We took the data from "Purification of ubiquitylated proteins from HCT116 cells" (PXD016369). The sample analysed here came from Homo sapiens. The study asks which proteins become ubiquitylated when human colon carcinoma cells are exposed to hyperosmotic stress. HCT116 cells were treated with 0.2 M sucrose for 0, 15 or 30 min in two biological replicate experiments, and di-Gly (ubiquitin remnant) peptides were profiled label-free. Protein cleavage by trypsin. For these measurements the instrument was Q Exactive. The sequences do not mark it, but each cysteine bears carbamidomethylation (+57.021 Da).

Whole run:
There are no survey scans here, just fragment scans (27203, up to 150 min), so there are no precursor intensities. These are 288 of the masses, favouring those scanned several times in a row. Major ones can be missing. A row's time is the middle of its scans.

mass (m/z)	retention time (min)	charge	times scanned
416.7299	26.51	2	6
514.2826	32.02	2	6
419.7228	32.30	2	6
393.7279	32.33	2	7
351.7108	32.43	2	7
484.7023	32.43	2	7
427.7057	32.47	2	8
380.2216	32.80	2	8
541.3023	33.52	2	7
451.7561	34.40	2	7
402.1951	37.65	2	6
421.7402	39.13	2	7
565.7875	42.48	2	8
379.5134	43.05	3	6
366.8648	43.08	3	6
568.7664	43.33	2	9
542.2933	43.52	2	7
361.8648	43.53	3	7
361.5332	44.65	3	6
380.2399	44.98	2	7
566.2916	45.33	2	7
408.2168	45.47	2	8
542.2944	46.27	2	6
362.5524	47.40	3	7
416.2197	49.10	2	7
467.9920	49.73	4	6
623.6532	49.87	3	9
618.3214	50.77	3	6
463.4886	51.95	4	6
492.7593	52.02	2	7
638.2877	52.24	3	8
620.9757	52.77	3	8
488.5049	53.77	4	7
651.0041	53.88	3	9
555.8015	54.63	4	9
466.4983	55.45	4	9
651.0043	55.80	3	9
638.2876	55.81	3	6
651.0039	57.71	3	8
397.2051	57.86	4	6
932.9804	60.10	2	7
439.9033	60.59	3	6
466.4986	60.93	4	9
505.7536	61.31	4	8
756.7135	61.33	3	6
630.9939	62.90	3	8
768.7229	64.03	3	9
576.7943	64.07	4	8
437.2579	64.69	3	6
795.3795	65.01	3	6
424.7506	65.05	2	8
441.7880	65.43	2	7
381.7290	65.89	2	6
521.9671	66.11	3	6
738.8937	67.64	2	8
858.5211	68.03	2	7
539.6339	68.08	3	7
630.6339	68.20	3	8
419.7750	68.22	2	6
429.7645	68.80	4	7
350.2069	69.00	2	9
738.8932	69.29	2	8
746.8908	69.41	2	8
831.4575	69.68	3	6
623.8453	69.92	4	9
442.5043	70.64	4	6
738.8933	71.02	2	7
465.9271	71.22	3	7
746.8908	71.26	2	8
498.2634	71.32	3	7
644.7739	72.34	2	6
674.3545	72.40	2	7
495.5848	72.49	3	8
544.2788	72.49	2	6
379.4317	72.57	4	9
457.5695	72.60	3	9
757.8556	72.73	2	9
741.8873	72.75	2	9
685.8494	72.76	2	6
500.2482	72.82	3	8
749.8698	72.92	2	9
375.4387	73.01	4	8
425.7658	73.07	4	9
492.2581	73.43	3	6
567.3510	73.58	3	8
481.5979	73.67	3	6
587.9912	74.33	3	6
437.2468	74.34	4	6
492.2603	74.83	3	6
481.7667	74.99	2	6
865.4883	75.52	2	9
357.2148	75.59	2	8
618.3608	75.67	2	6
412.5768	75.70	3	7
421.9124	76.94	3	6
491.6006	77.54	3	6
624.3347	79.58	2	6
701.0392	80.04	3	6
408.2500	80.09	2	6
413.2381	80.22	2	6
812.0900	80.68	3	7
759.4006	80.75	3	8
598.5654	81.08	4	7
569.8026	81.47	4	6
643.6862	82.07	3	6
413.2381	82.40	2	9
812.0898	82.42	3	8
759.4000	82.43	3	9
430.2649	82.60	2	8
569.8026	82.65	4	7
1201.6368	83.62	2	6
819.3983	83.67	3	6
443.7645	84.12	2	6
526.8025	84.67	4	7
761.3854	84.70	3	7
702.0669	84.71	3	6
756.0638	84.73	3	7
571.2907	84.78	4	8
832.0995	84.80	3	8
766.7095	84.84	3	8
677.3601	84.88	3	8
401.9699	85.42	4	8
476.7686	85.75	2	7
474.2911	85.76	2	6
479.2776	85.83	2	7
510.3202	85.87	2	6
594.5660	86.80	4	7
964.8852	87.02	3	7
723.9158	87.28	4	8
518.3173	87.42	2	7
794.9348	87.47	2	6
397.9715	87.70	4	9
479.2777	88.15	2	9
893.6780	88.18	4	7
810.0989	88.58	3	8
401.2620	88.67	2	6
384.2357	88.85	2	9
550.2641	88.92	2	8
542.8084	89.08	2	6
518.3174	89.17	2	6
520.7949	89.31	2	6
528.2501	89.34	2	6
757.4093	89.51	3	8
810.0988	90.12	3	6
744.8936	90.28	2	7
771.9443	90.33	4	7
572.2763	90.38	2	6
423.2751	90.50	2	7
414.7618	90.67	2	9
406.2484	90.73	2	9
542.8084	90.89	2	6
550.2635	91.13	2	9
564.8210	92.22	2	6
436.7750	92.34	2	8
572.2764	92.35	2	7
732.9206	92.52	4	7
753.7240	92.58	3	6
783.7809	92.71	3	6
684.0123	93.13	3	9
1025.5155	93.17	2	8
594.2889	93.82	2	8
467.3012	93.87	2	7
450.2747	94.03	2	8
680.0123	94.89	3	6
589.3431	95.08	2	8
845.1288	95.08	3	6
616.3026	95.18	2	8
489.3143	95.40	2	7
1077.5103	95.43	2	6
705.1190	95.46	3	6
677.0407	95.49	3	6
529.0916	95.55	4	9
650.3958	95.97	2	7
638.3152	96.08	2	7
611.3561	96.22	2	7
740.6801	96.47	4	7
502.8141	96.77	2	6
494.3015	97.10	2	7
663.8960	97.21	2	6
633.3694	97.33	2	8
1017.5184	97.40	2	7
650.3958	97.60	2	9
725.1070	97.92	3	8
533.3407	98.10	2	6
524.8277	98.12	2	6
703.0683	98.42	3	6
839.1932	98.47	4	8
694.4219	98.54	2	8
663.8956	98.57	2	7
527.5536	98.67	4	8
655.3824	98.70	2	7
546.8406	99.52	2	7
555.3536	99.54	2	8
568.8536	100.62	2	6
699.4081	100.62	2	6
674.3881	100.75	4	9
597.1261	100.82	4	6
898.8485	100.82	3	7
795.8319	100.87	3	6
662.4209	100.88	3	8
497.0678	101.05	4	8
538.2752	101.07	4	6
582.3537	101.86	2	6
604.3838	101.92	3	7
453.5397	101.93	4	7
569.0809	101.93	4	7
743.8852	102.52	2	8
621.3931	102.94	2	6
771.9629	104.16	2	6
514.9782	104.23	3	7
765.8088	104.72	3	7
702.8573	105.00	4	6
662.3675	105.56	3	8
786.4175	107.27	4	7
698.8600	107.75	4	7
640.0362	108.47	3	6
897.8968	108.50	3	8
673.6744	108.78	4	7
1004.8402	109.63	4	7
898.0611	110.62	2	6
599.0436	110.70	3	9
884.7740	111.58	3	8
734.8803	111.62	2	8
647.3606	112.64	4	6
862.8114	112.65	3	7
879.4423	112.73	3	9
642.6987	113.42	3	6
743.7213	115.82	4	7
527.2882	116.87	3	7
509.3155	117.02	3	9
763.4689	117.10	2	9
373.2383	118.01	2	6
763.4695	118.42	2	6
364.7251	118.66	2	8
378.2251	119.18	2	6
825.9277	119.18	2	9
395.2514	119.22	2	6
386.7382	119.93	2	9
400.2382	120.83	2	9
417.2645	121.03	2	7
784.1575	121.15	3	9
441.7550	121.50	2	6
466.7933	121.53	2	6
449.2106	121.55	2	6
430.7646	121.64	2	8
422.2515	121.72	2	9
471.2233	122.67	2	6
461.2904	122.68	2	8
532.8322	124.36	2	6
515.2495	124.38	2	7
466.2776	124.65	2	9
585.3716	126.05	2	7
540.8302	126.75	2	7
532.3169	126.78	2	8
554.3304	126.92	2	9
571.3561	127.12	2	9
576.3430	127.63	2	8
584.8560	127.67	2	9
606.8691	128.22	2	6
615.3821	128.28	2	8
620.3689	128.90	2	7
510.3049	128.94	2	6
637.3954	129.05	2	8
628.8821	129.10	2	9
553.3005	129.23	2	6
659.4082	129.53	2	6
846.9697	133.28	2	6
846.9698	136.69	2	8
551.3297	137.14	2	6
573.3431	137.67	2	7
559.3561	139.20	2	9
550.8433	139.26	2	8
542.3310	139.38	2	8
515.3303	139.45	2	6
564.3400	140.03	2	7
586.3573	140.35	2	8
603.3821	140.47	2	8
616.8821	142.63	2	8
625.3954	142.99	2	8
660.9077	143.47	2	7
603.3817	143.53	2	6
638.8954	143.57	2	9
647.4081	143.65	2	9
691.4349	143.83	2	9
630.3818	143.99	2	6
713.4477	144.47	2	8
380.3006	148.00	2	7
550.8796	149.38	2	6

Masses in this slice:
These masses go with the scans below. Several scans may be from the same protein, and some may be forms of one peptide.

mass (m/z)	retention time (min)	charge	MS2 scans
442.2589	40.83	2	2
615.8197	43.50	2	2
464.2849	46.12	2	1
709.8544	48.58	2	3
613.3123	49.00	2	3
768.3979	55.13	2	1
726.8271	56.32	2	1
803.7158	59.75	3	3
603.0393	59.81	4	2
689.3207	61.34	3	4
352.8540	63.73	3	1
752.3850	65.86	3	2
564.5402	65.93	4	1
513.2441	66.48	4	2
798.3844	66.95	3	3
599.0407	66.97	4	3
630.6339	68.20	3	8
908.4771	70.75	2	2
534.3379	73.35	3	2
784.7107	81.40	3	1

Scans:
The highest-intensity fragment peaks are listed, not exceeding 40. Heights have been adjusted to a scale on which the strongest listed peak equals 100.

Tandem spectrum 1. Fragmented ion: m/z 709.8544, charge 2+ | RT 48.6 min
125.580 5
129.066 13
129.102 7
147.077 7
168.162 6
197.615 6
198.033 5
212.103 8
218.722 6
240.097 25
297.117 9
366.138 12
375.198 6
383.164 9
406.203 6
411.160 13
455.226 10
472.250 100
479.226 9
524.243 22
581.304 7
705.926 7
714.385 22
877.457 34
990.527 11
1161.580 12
First choice: EQGNIYK(+114.04)PNNK, secure
Source protein: Caveolin-1 (CAV1, Q03135)
Fragment matches: 375.20 y_3, 472.25 y_4, 714.39 y_5, 877.46 y_6, 990.53 y_7, 1161.58 y_9, 581.30 y_9²⁺, 129.10 y_1-H2O, 455.23 y_4-NH3, 240.10 b_2-H2O, 297.12 b_3-H2O, 411.16 b_4-H2O, 524.24 b_5-H2O, 212.10 internal PN

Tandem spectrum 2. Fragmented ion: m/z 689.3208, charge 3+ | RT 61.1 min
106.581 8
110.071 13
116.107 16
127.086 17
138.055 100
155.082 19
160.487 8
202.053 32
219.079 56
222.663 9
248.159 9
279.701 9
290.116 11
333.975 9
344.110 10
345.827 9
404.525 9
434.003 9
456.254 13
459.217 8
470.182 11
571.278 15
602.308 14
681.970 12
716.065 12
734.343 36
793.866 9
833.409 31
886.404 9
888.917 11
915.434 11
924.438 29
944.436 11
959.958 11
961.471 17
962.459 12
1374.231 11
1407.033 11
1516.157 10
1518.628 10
First choice: AM(+15.99)ADELSEK(+114.04)QVYDAHTK, secure
Source protein: Caveolin-1 (CAV1, Q03135)
Fragment matches: 248.16 y_2, 456.25 y_4, 571.28 y_5, 734.34 y_6, 833.41 y_7, 961.47 y_8, 602.31 y_9²⁺, 888.92 y_14²⁺, 924.44 y_15²⁺, 219.08 b_2, 290.12 b_3, 944.44 y_8-NH3, 915.43 y_15-H2O²⁺, 155.08 b_2-CH4SO, 459.22 internal SEK(+114.04), 110.07 immonium H

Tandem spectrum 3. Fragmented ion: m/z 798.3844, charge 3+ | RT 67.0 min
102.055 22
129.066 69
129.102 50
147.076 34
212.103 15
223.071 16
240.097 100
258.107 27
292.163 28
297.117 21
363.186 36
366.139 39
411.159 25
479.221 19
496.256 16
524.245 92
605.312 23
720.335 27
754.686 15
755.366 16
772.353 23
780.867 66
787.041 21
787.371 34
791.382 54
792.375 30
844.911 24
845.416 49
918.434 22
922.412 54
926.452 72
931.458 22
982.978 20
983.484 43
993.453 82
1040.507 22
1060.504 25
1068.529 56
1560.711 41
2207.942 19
First choice: EQGNIYKPNNK(+114.04)AMADELSEK, secure
Source protein: Caveolin-1 (CAV1, Q03135)
Fragment matches: 363.19 y_3, 605.31 y_5, 720.34 y_6, 791.38 y_7, 922.41 y_8, 993.45 y_9, 1560.71 y_13, 780.87 y_13²⁺, 844.91 y_14²⁺, 926.45 y_15²⁺, 982.98 y_16²⁺, 1068.53 y_18²⁺, 755.37 y_19³⁺, 258.11 b_2, 129.10 y_1-H2O, 772.35 y_13-NH3²⁺, 240.10 b_2-H2O, 297.12 b_3-H2O, 411.16 b_4-H2O, 524.25 b_5-H2O, 102.06 a_1, 792.38 prec-H2O³⁺, 212.10 internal PN, 292.16 internal YK, 983.48 y_16²⁺+i

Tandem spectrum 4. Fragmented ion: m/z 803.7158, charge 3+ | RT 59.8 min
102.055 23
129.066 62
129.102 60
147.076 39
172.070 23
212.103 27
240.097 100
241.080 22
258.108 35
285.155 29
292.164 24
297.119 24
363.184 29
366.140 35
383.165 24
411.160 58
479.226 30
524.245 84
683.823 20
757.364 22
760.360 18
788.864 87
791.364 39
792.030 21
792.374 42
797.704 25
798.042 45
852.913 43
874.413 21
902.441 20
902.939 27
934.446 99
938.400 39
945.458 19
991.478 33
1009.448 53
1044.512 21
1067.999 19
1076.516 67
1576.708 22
Relative to scan 3, the neutral mass is about 15.99 Da heavier. Shared peaks include that scan's b_2, y_3 and y_7. Moved by the same mass, divided by the ion's charge: that scan's y_8 to 938.40, y_9 to 1009.45, y_13 to 1576.71, y_13²⁺ to 788.86, y_14²⁺ to 852.91.
First choice: EQGNIYKPNNK(+114.04)AM(+15.99)ADELSEK, probable
Source protein: Caveolin-1 (CAV1, Q03135)
Fragment matches: 363.18 y_3, 791.36 y_7, 938.40 y_8, 1009.45 y_9, 1576.71 y_13, 788.86 y_13²⁺, 852.91 y_14²⁺, 934.45 y_15²⁺, 1076.52 y_18²⁺, 258.11 b_2, 1044.51 b_9, 129.10 y_1-H2O, 874.41 y_8-CH4SO, 902.44 y_15-CH4SO²⁺, 1068.00 y_18-NH3²⁺, 240.10 b_2-H2O, 241.08 b_2-NH3, 297.12 b_3-H2O, 411.16 b_4-H2O, 524.25 b_5-H2O, 102.06 a_1, 797.70 prec-H2O³⁺, 798.04 prec-NH3³⁺, 172.07 internal GN, 212.10 internal PN, 285.16 internal GNI, 292.16 internal YK, 902.94 y_15-CH4SO²⁺+i

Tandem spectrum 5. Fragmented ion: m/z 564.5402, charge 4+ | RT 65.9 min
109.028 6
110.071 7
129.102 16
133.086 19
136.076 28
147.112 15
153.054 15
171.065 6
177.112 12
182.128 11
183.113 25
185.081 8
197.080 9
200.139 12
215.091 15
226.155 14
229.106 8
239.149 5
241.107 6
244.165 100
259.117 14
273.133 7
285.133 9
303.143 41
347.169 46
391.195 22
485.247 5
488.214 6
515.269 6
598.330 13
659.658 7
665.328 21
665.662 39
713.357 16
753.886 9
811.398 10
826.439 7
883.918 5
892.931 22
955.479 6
First choice: QVYDAHTK(+114.04)EIDLVNRDPK, uncertain
Source protein: Caveolin-1 (CAV1, Q03135), if the peptide is right
Fragment matches: 147.11 y_1, 244.17 y_2, 391.20 b_3, 129.10 y_1-H2O, 226.16 y_2-H2O, 488.21 b_4-H2O, 200.14 a_2, 485.25 internal VNRD, 110.07 immonium H, 136.08 immonium Y

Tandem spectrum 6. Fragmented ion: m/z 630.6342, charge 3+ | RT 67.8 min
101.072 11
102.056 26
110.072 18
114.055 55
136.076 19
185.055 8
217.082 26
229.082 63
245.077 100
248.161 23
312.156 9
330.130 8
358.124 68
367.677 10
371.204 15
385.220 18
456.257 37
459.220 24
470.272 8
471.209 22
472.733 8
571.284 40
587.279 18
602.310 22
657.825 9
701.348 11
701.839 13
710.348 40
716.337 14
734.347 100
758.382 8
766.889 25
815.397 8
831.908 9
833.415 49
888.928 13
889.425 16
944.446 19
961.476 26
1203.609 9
Against scan 2, the neutral mass is about 176.06 Da lighter. Shared peaks include that scan's y_2, y_4, y_5, y_6, y_7, y_8, y_9²⁺ and y_14²⁺. Shifted by that mass: scan 2's b_3 to 114.06 (b_1 here).
First choice: (+42.01)-ADELSEK(+114.04)QVYDAHTK, secure
Source protein: Caveolin-1 (CAV1, Q03135)
Fragment matches: 248.16 y_2, 385.22 y_3, 456.26 y_4, 571.28 y_5, 734.35 y_6, 367.68 y_6²⁺, 833.42 y_7, 961.48 y_8, 1203.61 y_9, 602.31 y_9²⁺, 710.35 y_11²⁺, 766.89 y_12²⁺, 888.93 y_14²⁺, 114.06 b_1, 229.08 b_2, 358.12 b_3, 471.21 b_4, 716.34 y_6-H2O, 944.45 y_8-NH3, 472.73 y_8-NH3²⁺, 657.83 y_10-H2O²⁺, 701.35 y_11-H2O²⁺, 701.84 y_11-NH3²⁺, 758.38 y_12-NH3²⁺, 330.13 a_3, 217.08 internal SE, 245.08 internal DE, 371.20 internal K(+114.04)Q, 459.22 internal SEK(+114.04), 470.27 internal K(+114.04)QV, 587.28 internal SEK(+114.04)Q, 101.07 immonium Q, 102.06 immonium E, 110.07 immonium H, 136.08 immonium Y, 889.43 y_14²⁺+i

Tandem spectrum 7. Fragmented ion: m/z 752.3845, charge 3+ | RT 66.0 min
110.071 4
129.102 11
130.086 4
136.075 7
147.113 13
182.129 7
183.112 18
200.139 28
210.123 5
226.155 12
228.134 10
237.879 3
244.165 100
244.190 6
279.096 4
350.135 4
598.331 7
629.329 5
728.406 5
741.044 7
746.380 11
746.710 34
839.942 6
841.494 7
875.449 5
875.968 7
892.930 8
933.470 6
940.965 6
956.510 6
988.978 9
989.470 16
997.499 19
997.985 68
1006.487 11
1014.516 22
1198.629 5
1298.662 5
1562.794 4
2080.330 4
First choice: QVYDAHTK(+114.04)EIDLVNRDPK, secure
Source protein: Caveolin-1 (CAV1, Q03135)
Fragment matches: 147.11 y_1, 244.17 y_2, 629.33 y_5, 728.41 y_6, 841.49 y_7, 956.51 y_8, 1198.63 y_10, 839.94 y_13²⁺, 875.45 y_14²⁺, 1014.52 y_16²⁺, 228.13 b_2, 1006.49 b_16²⁺, 129.10 y_1-H2O, 130.09 y_1-NH3, 226.16 y_2-H2O, 210.12 b_2-H2O, 997.50 b_16-H2O²⁺, 997.99 b_16-NH3²⁺, 200.14 a_2, 746.38 prec-H2O³⁺, 746.71 prec-NH3³⁺, 279.10 internal YD, 350.14 internal YDA, 110.07 immonium H, 136.08 immonium Y

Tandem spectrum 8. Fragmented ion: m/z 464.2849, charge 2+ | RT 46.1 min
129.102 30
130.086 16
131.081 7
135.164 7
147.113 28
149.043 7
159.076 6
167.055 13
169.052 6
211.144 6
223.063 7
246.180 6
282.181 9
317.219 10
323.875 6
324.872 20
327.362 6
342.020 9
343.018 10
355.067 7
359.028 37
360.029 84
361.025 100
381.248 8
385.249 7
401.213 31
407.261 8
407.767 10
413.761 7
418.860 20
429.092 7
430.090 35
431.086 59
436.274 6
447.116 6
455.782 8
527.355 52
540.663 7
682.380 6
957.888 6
First choice: TGK(+114.04)PIAVK, secure
Source protein: Cold shock domain-containing protein E1 (CSDE1, O75534)
Fragment matches: 147.11 y_1, 246.18 y_2, 317.22 y_3, 527.36 y_5, 385.25 y_6²⁺, 413.76 y_7²⁺, 159.08 b_2, 401.21 b_3, 682.38 b_6, 129.10 y_1-H2O, 130.09 y_1-NH3, 131.08 a_2, 282.18 internal PIA, 381.25 internal PIAV

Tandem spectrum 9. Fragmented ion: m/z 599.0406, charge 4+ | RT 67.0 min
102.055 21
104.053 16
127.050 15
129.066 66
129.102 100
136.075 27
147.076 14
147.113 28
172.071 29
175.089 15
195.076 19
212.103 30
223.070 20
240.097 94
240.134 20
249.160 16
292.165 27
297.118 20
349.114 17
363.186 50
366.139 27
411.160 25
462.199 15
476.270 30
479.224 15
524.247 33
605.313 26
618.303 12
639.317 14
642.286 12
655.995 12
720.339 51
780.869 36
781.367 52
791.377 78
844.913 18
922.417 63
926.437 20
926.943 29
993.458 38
Same neutral mass as scan 3, in a different charge state and at about the same time. The peaks in common include scan 3's y_3, y_5, y_6, y_7, y_8, y_9, y_13²⁺ and y_14²⁺.
First choice: EQGNIYKPNNK(+114.04)AMADELSEK, probable; or EQGNIYK(+114.04)PNNKAMADELSEK, outside chance
Source protein: Caveolin-1 (CAV1, Q03135)
Fragment matches (top candidate): 147.11 y_1, 363.19 y_3, 476.27 y_4, 605.31 y_5, 720.34 y_6, 791.38 y_7, 922.42 y_8, 993.46 y_9, 618.30 y_10²⁺, 780.87 y_13²⁺, 844.91 y_14²⁺, 129.10 y_1-H2O, 240.10 b_2-H2O, 297.12 b_3-H2O, 411.16 b_4-H2O, 524.25 b_5-H2O, 102.06 a_1, 172.07 internal GN, 212.10 internal PN, 292.17 internal YK, 639.32 internal PNNK(+114.04)A, 104.05 immonium M, 136.08 immonium Y, 781.37 y_13²⁺+i

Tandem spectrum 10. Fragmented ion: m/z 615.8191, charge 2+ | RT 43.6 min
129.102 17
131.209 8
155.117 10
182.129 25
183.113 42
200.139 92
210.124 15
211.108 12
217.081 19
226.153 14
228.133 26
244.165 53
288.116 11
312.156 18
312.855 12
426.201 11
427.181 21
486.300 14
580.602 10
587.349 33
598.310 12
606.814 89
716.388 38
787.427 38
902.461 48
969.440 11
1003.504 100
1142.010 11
First choice: QVTDAETK(+114.04)PK, secure
Source protein: Mitotic checkpoint protein BUB3 (BUB3, O43684)
Fragment matches: 244.17 y_2, 486.30 y_3, 587.35 y_4, 716.39 y_5, 787.43 y_6, 902.46 y_7, 1003.50 y_8, 228.13 b_2, 129.10 y_1-H2O, 226.15 y_2-H2O, 210.12 b_2-H2O, 211.11 b_2-NH3, 312.16 b_3-NH3, 426.20 b_4-H2O, 427.18 b_4-NH3, 200.14 a_2, 606.81 prec-H2O²⁺, 217.08 internal TD, 288.12 internal TDA

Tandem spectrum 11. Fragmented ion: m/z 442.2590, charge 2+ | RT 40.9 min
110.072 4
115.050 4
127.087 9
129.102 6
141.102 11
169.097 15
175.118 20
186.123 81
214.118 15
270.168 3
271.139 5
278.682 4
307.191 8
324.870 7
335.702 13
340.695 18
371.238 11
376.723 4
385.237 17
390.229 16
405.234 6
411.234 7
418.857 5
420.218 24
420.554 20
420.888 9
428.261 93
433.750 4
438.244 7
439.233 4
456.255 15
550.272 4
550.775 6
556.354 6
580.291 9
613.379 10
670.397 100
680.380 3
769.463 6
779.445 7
First choice: NVK(+114.04)GPVR, secure
Source protein: Small ribosomal subunit protein eS28 (RPS28, P62857)
Fragment matches: 175.12 y_1, 371.24 y_3, 428.26 y_4, 670.40 y_5, 335.70 y_5²⁺, 769.46 y_6, 385.24 y_6²⁺, 214.12 b_2, 456.26 b_3, 411.23 y_4-NH3, 376.72 y_6-NH3²⁺, 438.24 b_3-H2O, 439.23 b_3-NH3, 186.12 a_2

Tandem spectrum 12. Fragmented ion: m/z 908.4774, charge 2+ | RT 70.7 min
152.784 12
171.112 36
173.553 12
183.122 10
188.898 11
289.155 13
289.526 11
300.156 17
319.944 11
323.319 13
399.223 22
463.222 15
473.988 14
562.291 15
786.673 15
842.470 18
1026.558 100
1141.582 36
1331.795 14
First choice: VAVEYLDPSPEVQK(+114.04)K, probable; or VAVEYLDPSPEVQKK(+114.04), outside chance
Source protein: Mitotic checkpoint protein BUB3 (BUB3, O43684)
Fragment matches (top candidate): 842.47 y_6, 1026.56 y_8, 1141.58 y_9, 171.11 b_2, 399.22 b_4, 562.29 b_5, 300.16 internal AVE, 463.22 internal AVEY

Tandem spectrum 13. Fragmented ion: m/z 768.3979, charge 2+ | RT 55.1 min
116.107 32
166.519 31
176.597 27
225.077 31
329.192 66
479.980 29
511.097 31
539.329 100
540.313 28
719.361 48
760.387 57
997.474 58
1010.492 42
First choice: VPSK(+114.04)NQNDPLPGR, probable
Source protein: Cold shock domain-containing protein E1 (CSDE1, O75534)
Fragment matches: 329.19 y_3, 539.33 y_5, 1010.49 y_9, 997.47 b_8

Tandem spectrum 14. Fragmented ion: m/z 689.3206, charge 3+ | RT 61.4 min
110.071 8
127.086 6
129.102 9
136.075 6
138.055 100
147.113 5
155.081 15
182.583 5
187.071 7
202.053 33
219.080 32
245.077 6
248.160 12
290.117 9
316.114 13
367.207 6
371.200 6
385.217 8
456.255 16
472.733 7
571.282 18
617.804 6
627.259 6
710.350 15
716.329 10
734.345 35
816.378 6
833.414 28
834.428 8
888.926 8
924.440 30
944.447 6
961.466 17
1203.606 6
The same precursor as scan 2 and at about the same time. Recurring here: scan 2's y_2, y_4, y_5, y_6, y_7, y_8, y_14²⁺ and y_15²⁺.
First choice: AM(+15.99)ADELSEK(+114.04)QVYDAHTK, secure
Source protein: Caveolin-1 (CAV1, Q03135)
Fragment matches: 147.11 y_1, 248.16 y_2, 385.22 y_3, 456.26 y_4, 571.28 y_5, 734.35 y_6, 833.41 y_7, 961.47 y_8, 1203.61 y_9, 710.35 y_11²⁺, 888.93 y_14²⁺, 924.44 y_15²⁺, 219.08 b_2, 290.12 b_3, 129.10 y_1-H2O, 367.21 y_3-H2O, 716.33 y_6-H2O, 816.38 y_7-NH3, 944.45 y_8-NH3, 472.73 y_8-NH3²⁺, 155.08 b_2-CH4SO, 187.07 internal AD, 245.08 internal DE, 316.11 internal ADE, 110.07 immonium H, 136.08 immonium Y

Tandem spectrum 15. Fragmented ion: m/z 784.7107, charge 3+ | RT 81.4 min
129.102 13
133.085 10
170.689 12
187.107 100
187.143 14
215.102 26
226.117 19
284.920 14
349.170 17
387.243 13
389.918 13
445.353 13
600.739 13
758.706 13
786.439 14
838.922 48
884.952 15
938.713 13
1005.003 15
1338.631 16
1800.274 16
First choice: DVEGSTSPQIGDK(+114.04)VEFSISDK, probable
Source protein: Cold shock domain-containing protein E1 (CSDE1, O75534)
Fragment matches: 349.17 y_3, 838.92 y_14²⁺, 215.10 b_2, 129.10 y_1-H2O, 187.11 a_2, 226.12 internal PQ

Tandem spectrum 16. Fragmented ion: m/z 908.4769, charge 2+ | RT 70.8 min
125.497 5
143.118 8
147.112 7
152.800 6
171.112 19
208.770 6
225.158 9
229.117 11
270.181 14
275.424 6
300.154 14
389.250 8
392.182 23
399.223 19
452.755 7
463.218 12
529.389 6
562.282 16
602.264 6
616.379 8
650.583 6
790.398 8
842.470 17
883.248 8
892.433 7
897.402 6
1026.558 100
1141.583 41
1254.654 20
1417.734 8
The same precursor as scan 12 and at about the same time. Shared peaks include scan 12's b_2, b_4, b_5, y_6, y_8 and y_9.
First choice: VAVEYLDPSPEVQK(+114.04)K, secure
Source protein: Mitotic checkpoint protein BUB3 (BUB3, O43684)
Fragment matches: 147.11 y_1, 389.25 y_2, 616.38 y_4, 842.47 y_6, 1026.56 y_8, 1141.58 y_9, 1254.65 y_10, 1417.73 y_11, 171.11 b_2, 270.18 b_3, 399.22 b_4, 562.28 b_5, 790.40 b_7, 143.12 a_2, 229.12 internal VE, 300.15 internal AVE, 392.18 internal VEY, 463.22 internal AVEY

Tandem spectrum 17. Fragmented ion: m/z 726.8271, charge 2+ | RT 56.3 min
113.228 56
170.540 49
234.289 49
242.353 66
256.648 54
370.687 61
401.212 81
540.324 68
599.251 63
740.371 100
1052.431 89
First choice: TGK(+114.04)CSACNVWR, uncertain
Source protein: Cold shock domain-containing protein E1 (CSDE1, O75534), if the peptide is right
Fragment matches: 1052.43 y_8, 401.21 b_3

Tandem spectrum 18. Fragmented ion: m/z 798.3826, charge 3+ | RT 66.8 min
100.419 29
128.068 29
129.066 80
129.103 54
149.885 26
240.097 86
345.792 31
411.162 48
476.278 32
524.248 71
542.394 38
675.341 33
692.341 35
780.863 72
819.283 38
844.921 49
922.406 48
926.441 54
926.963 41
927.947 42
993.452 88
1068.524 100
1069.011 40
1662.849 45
The same precursor as scan 3 and at about the same time. Recurring here: that scan's y_8, y_9, y_13²⁺, y_14²⁺, y_15²⁺ and y_18²⁺.
First choice: EQGNIYKPNNK(+114.04)AMADELSEK, favoured; or EQGNIYK(+114.04)PNNKAMADELSEK, outside chance
Source protein: Caveolin-1 (CAV1, Q03135)
Fragment matches (top candidate): 476.28 y_4, 922.41 y_8, 993.45 y_9, 780.86 y_13²⁺, 844.92 y_14²⁺, 926.44 y_15²⁺, 1068.52 y_18²⁺, 129.10 y_1-H2O, 240.10 b_2-H2O, 411.16 b_4-H2O, 524.25 b_5-H2O, 692.34 b_11-NH3²⁺

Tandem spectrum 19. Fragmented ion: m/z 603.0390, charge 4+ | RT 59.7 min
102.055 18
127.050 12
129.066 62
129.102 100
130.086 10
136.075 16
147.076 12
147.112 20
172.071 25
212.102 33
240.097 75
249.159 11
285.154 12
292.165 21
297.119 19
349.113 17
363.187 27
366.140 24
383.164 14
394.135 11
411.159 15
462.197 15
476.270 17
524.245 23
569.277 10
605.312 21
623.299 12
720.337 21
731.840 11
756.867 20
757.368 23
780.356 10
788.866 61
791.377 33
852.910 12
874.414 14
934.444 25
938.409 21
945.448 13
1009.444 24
The same neutral mass as scan 4, in a different charge state and at about the same time. A modification may sit on another residue here, which would move the fragments between the two sites. The peaks in common include scan 4's y_3, y_7, y_8, y_9, y_14²⁺ and y_15²⁺.
First choice: EQGNIYK(+114.04)PNNKAM(+15.99)ADELSEK, favoured; or EQGNIYKPNNK(+114.04)AM(+15.99)ADELSEK, outside chance
Source protein: Caveolin-1 (CAV1, Q03135)
Fragment matches (top candidate): 147.11 y_1, 363.19 y_3, 476.27 y_4, 605.31 y_5, 720.34 y_6, 791.38 y_7, 938.41 y_8, 1009.44 y_9, 569.28 y_10²⁺, 731.84 y_13²⁺, 852.91 y_14²⁺, 934.44 y_15²⁺, 623.30 y_15³⁺, 129.10 y_1-H2O, 130.09 y_1-NH3, 874.41 y_8-CH4SO, 945.45 y_9-CH4SO, 240.10 b_2-H2O, 297.12 b_3-H2O, 411.16 b_4-H2O, 524.25 b_5-H2O, 102.06 a_1, 172.07 internal GN, 212.10 internal PN, 285.15 internal GNI, 136.08 immonium Y

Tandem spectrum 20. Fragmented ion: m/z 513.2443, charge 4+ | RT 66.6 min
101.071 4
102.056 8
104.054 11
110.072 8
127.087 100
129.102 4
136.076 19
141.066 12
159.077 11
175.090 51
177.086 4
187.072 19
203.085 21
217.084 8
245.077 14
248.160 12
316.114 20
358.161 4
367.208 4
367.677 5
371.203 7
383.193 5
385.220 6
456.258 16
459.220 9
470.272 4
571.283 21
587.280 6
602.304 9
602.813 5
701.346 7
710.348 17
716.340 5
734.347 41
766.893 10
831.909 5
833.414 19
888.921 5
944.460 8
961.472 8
Compared with scan 14, the neutral mass is about 15.99 Da lighter. The peaks in common include scan 14's y_3, y_4, y_5, y_6, y_7, y_8, y_11²⁺ and y_14²⁺. Moved by the same mass: scan 14's b_2 to 203.09.
First choice: AMADELSEK(+114.04)QVYDAHTK, secure
Source protein: Caveolin-1 (CAV1, Q03135)
Fragment matches: 248.16 y_2, 385.22 y_3, 456.26 y_4, 571.28 y_5, 734.35 y_6, 367.68 y_6²⁺, 833.41 y_7, 961.47 y_8, 602.30 y_9²⁺, 710.35 y_11²⁺, 766.89 y_12²⁺, 888.92 y_14²⁺, 203.09 b_2, 129.10 y_1-H2O, 367.21 y_3-H2O, 716.34 y_6-H2O, 701.35 y_11-H2O²⁺, 175.09 a_2, 159.08 internal AD-CO, 187.07 internal AD, 217.08 internal SE, 245.08 internal DE, 316.11 internal ADE, 358.16 internal DEL, 371.20 internal K(+114.04)Q, 459.22 internal SEK(+114.04), 470.27 internal K(+114.04)QV, 587.28 internal SEK(+114.04)Q, 101.07 immonium Q, 102.06 immonium E, 104.05 immonium M, 110.07 immonium H, 136.08 immonium Y

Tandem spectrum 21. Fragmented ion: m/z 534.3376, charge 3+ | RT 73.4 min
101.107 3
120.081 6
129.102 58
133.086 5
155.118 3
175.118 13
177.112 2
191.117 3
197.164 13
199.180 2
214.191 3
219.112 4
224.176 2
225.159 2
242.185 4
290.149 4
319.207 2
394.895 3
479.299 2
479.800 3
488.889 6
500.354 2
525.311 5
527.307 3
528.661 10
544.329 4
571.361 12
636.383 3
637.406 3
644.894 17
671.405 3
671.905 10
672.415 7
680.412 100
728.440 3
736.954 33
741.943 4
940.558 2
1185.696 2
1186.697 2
First choice: KIAFAITAIKGVGRR, secure
Source protein: Small ribosomal subunit protein uS13 (RPS18, P62269)
Fragment matches: 175.12 y_1, 544.33 y_5, 479.30 y_9²⁺, 571.36 y_11²⁺, 644.89 y_12²⁺, 680.41 y_13²⁺, 736.95 y_14²⁺, 242.19 b_2, 527.31 y_5-NH3, 940.56 y_9-NH3, 636.38 y_12-NH3²⁺, 671.41 y_13-H2O²⁺, 671.91 y_13-NH3²⁺, 224.18 b_2-H2O, 225.16 b_2-NH3, 101.11 a_1, 214.19 a_2, 528.66 prec-NH3³⁺, 191.12 internal AF-CO, 219.11 internal AF, 290.15 internal AFA, 120.08 immonium F, 479.80 y_9²⁺+i

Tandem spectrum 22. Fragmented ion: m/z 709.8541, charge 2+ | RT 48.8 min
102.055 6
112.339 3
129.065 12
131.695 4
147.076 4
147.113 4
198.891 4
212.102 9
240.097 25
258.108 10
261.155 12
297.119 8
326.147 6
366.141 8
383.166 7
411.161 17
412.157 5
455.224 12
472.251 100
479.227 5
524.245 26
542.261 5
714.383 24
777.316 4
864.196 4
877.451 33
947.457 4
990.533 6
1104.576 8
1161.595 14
Same precursor as scan 1 and at about the same time. The peaks in common include that scan's y_4, y_5, y_6, y_7 and y_9.
First choice: EQGNIYK(+114.04)PNNK, secure
Source protein: Caveolin-1 (CAV1, Q03135)
Fragment matches: 147.11 y_1, 261.16 y_2, 472.25 y_4, 714.38 y_5, 877.45 y_6, 990.53 y_7, 1104.58 y_8, 1161.60 y_9, 258.11 b_2, 542.26 b_5, 947.46 b_7, 455.22 y_4-NH3, 240.10 b_2-H2O, 297.12 b_3-H2O, 411.16 b_4-H2O, 524.25 b_5-H2O, 102.06 a_1, 212.10 internal PN, 326.15 internal PNN

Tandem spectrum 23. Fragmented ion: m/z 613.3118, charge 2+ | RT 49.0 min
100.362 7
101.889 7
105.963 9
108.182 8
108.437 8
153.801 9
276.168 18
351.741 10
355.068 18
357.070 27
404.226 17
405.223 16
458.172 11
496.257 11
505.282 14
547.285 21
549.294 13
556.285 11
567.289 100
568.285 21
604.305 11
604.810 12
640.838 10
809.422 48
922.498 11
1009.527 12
First choice: ESSLK(+114.04)YQTR, secure
Source protein: Mitotic checkpoint protein BUB3 (BUB3, O43684)
Fragment matches: 276.17 y_2, 404.23 y_3, 567.29 y_4, 809.42 y_5, 405.22 y_5²⁺, 922.50 y_6, 1009.53 y_7, 505.28 y_7²⁺, 604.31 prec-H2O²⁺, 604.81 prec-NH3²⁺

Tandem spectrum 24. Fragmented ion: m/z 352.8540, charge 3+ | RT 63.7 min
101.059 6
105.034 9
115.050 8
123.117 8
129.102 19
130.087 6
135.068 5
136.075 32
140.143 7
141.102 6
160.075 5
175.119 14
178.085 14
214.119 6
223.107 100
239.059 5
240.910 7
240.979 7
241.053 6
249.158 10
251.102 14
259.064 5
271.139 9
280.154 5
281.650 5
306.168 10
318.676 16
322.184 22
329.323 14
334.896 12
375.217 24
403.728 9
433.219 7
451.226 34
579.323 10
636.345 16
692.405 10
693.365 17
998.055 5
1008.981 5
First choice: SYLK(+114.04)EFR, secure
Source protein: Very-long-chain enoyl-CoA reductase (TECR, Q9NZ01)
Fragment matches: 175.12 y_1, 322.18 y_2, 451.23 y_3, 693.37 y_4, 403.73 y_5²⁺, 251.10 b_2, 433.22 y_3-H2O, 223.11 a_2, 136.08 immonium Y

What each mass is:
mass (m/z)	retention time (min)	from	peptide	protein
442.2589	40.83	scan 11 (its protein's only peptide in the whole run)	NVK(+114.04)GPVR	RPS28 (rests on one peptide)
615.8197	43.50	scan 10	QVTDAETK(+114.04)PK	BUB3
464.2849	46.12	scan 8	TGK(+114.04)PIAVK	CSDE1
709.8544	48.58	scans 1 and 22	EQGNIYK(+114.04)PNNK	CAV1
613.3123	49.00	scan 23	ESSLK(+114.04)YQTR	BUB3
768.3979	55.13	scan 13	VPSK(+114.04)NQNDPLPGR	CSDE1
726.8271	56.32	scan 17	TGK(+114.04)CSACNVWR (uncertain)	CSDE1, if the peptide is right
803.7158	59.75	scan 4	EQGNIYKPNNK(+114.04)AM(+15.99)ADELSEK	CAV1
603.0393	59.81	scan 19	EQGNIYK(+114.04)PNNKAM(+15.99)ADELSEK (site uncertain)	CAV1
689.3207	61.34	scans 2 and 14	AM(+15.99)ADELSEK(+114.04)QVYDAHTK	CAV1
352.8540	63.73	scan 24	SYLK(+114.04)EFR	TECR
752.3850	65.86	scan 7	QVYDAHTK(+114.04)EIDLVNRDPK	CAV1
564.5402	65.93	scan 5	QVYDAHTK(+114.04)EIDLVNRDPK (uncertain)	CAV1, if the peptide is right
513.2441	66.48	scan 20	AMADELSEK(+114.04)QVYDAHTK	CAV1
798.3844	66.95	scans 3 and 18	EQGNIYKPNNK(+114.04)AMADELSEK	CAV1
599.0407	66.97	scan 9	EQGNIYKPNNK(+114.04)AMADELSEK (site uncertain)	CAV1
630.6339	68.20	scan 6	(+42.01)-ADELSEK(+114.04)QVYDAHTK	CAV1
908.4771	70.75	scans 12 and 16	VAVEYLDPSPEVQK(+114.04)K	BUB3
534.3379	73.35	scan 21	KIAFAITAIKGVGRR	RPS18
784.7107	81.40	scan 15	DVEGSTSPQIGDK(+114.04)VEFSISDK	CSDE1

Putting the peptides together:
- Scans 1, 2, 3, 4, 6, 7, 9, 14, 18, 19, 20 and 22: 5 peptides of Caveolin-1 (CAV1, Q03135). These scans cover residues 20-57 of its 178 residues. Scan 5 may belong here too.
- Scans 8, 13 and 15: 3 peptides of Cold shock domain-containing protein E1 (CSDE1, O75534). These scans cover residues 79-86, 274-286 and 476-496 of its 798 residues. Scan 17 may belong here too.
- Scans 10, 12, 16 and 23: 3 peptides of Mitotic checkpoint protein BUB3 (BUB3, O43684). These scans cover residues 175-183, 203-217 and 315-324 of its 328 residues.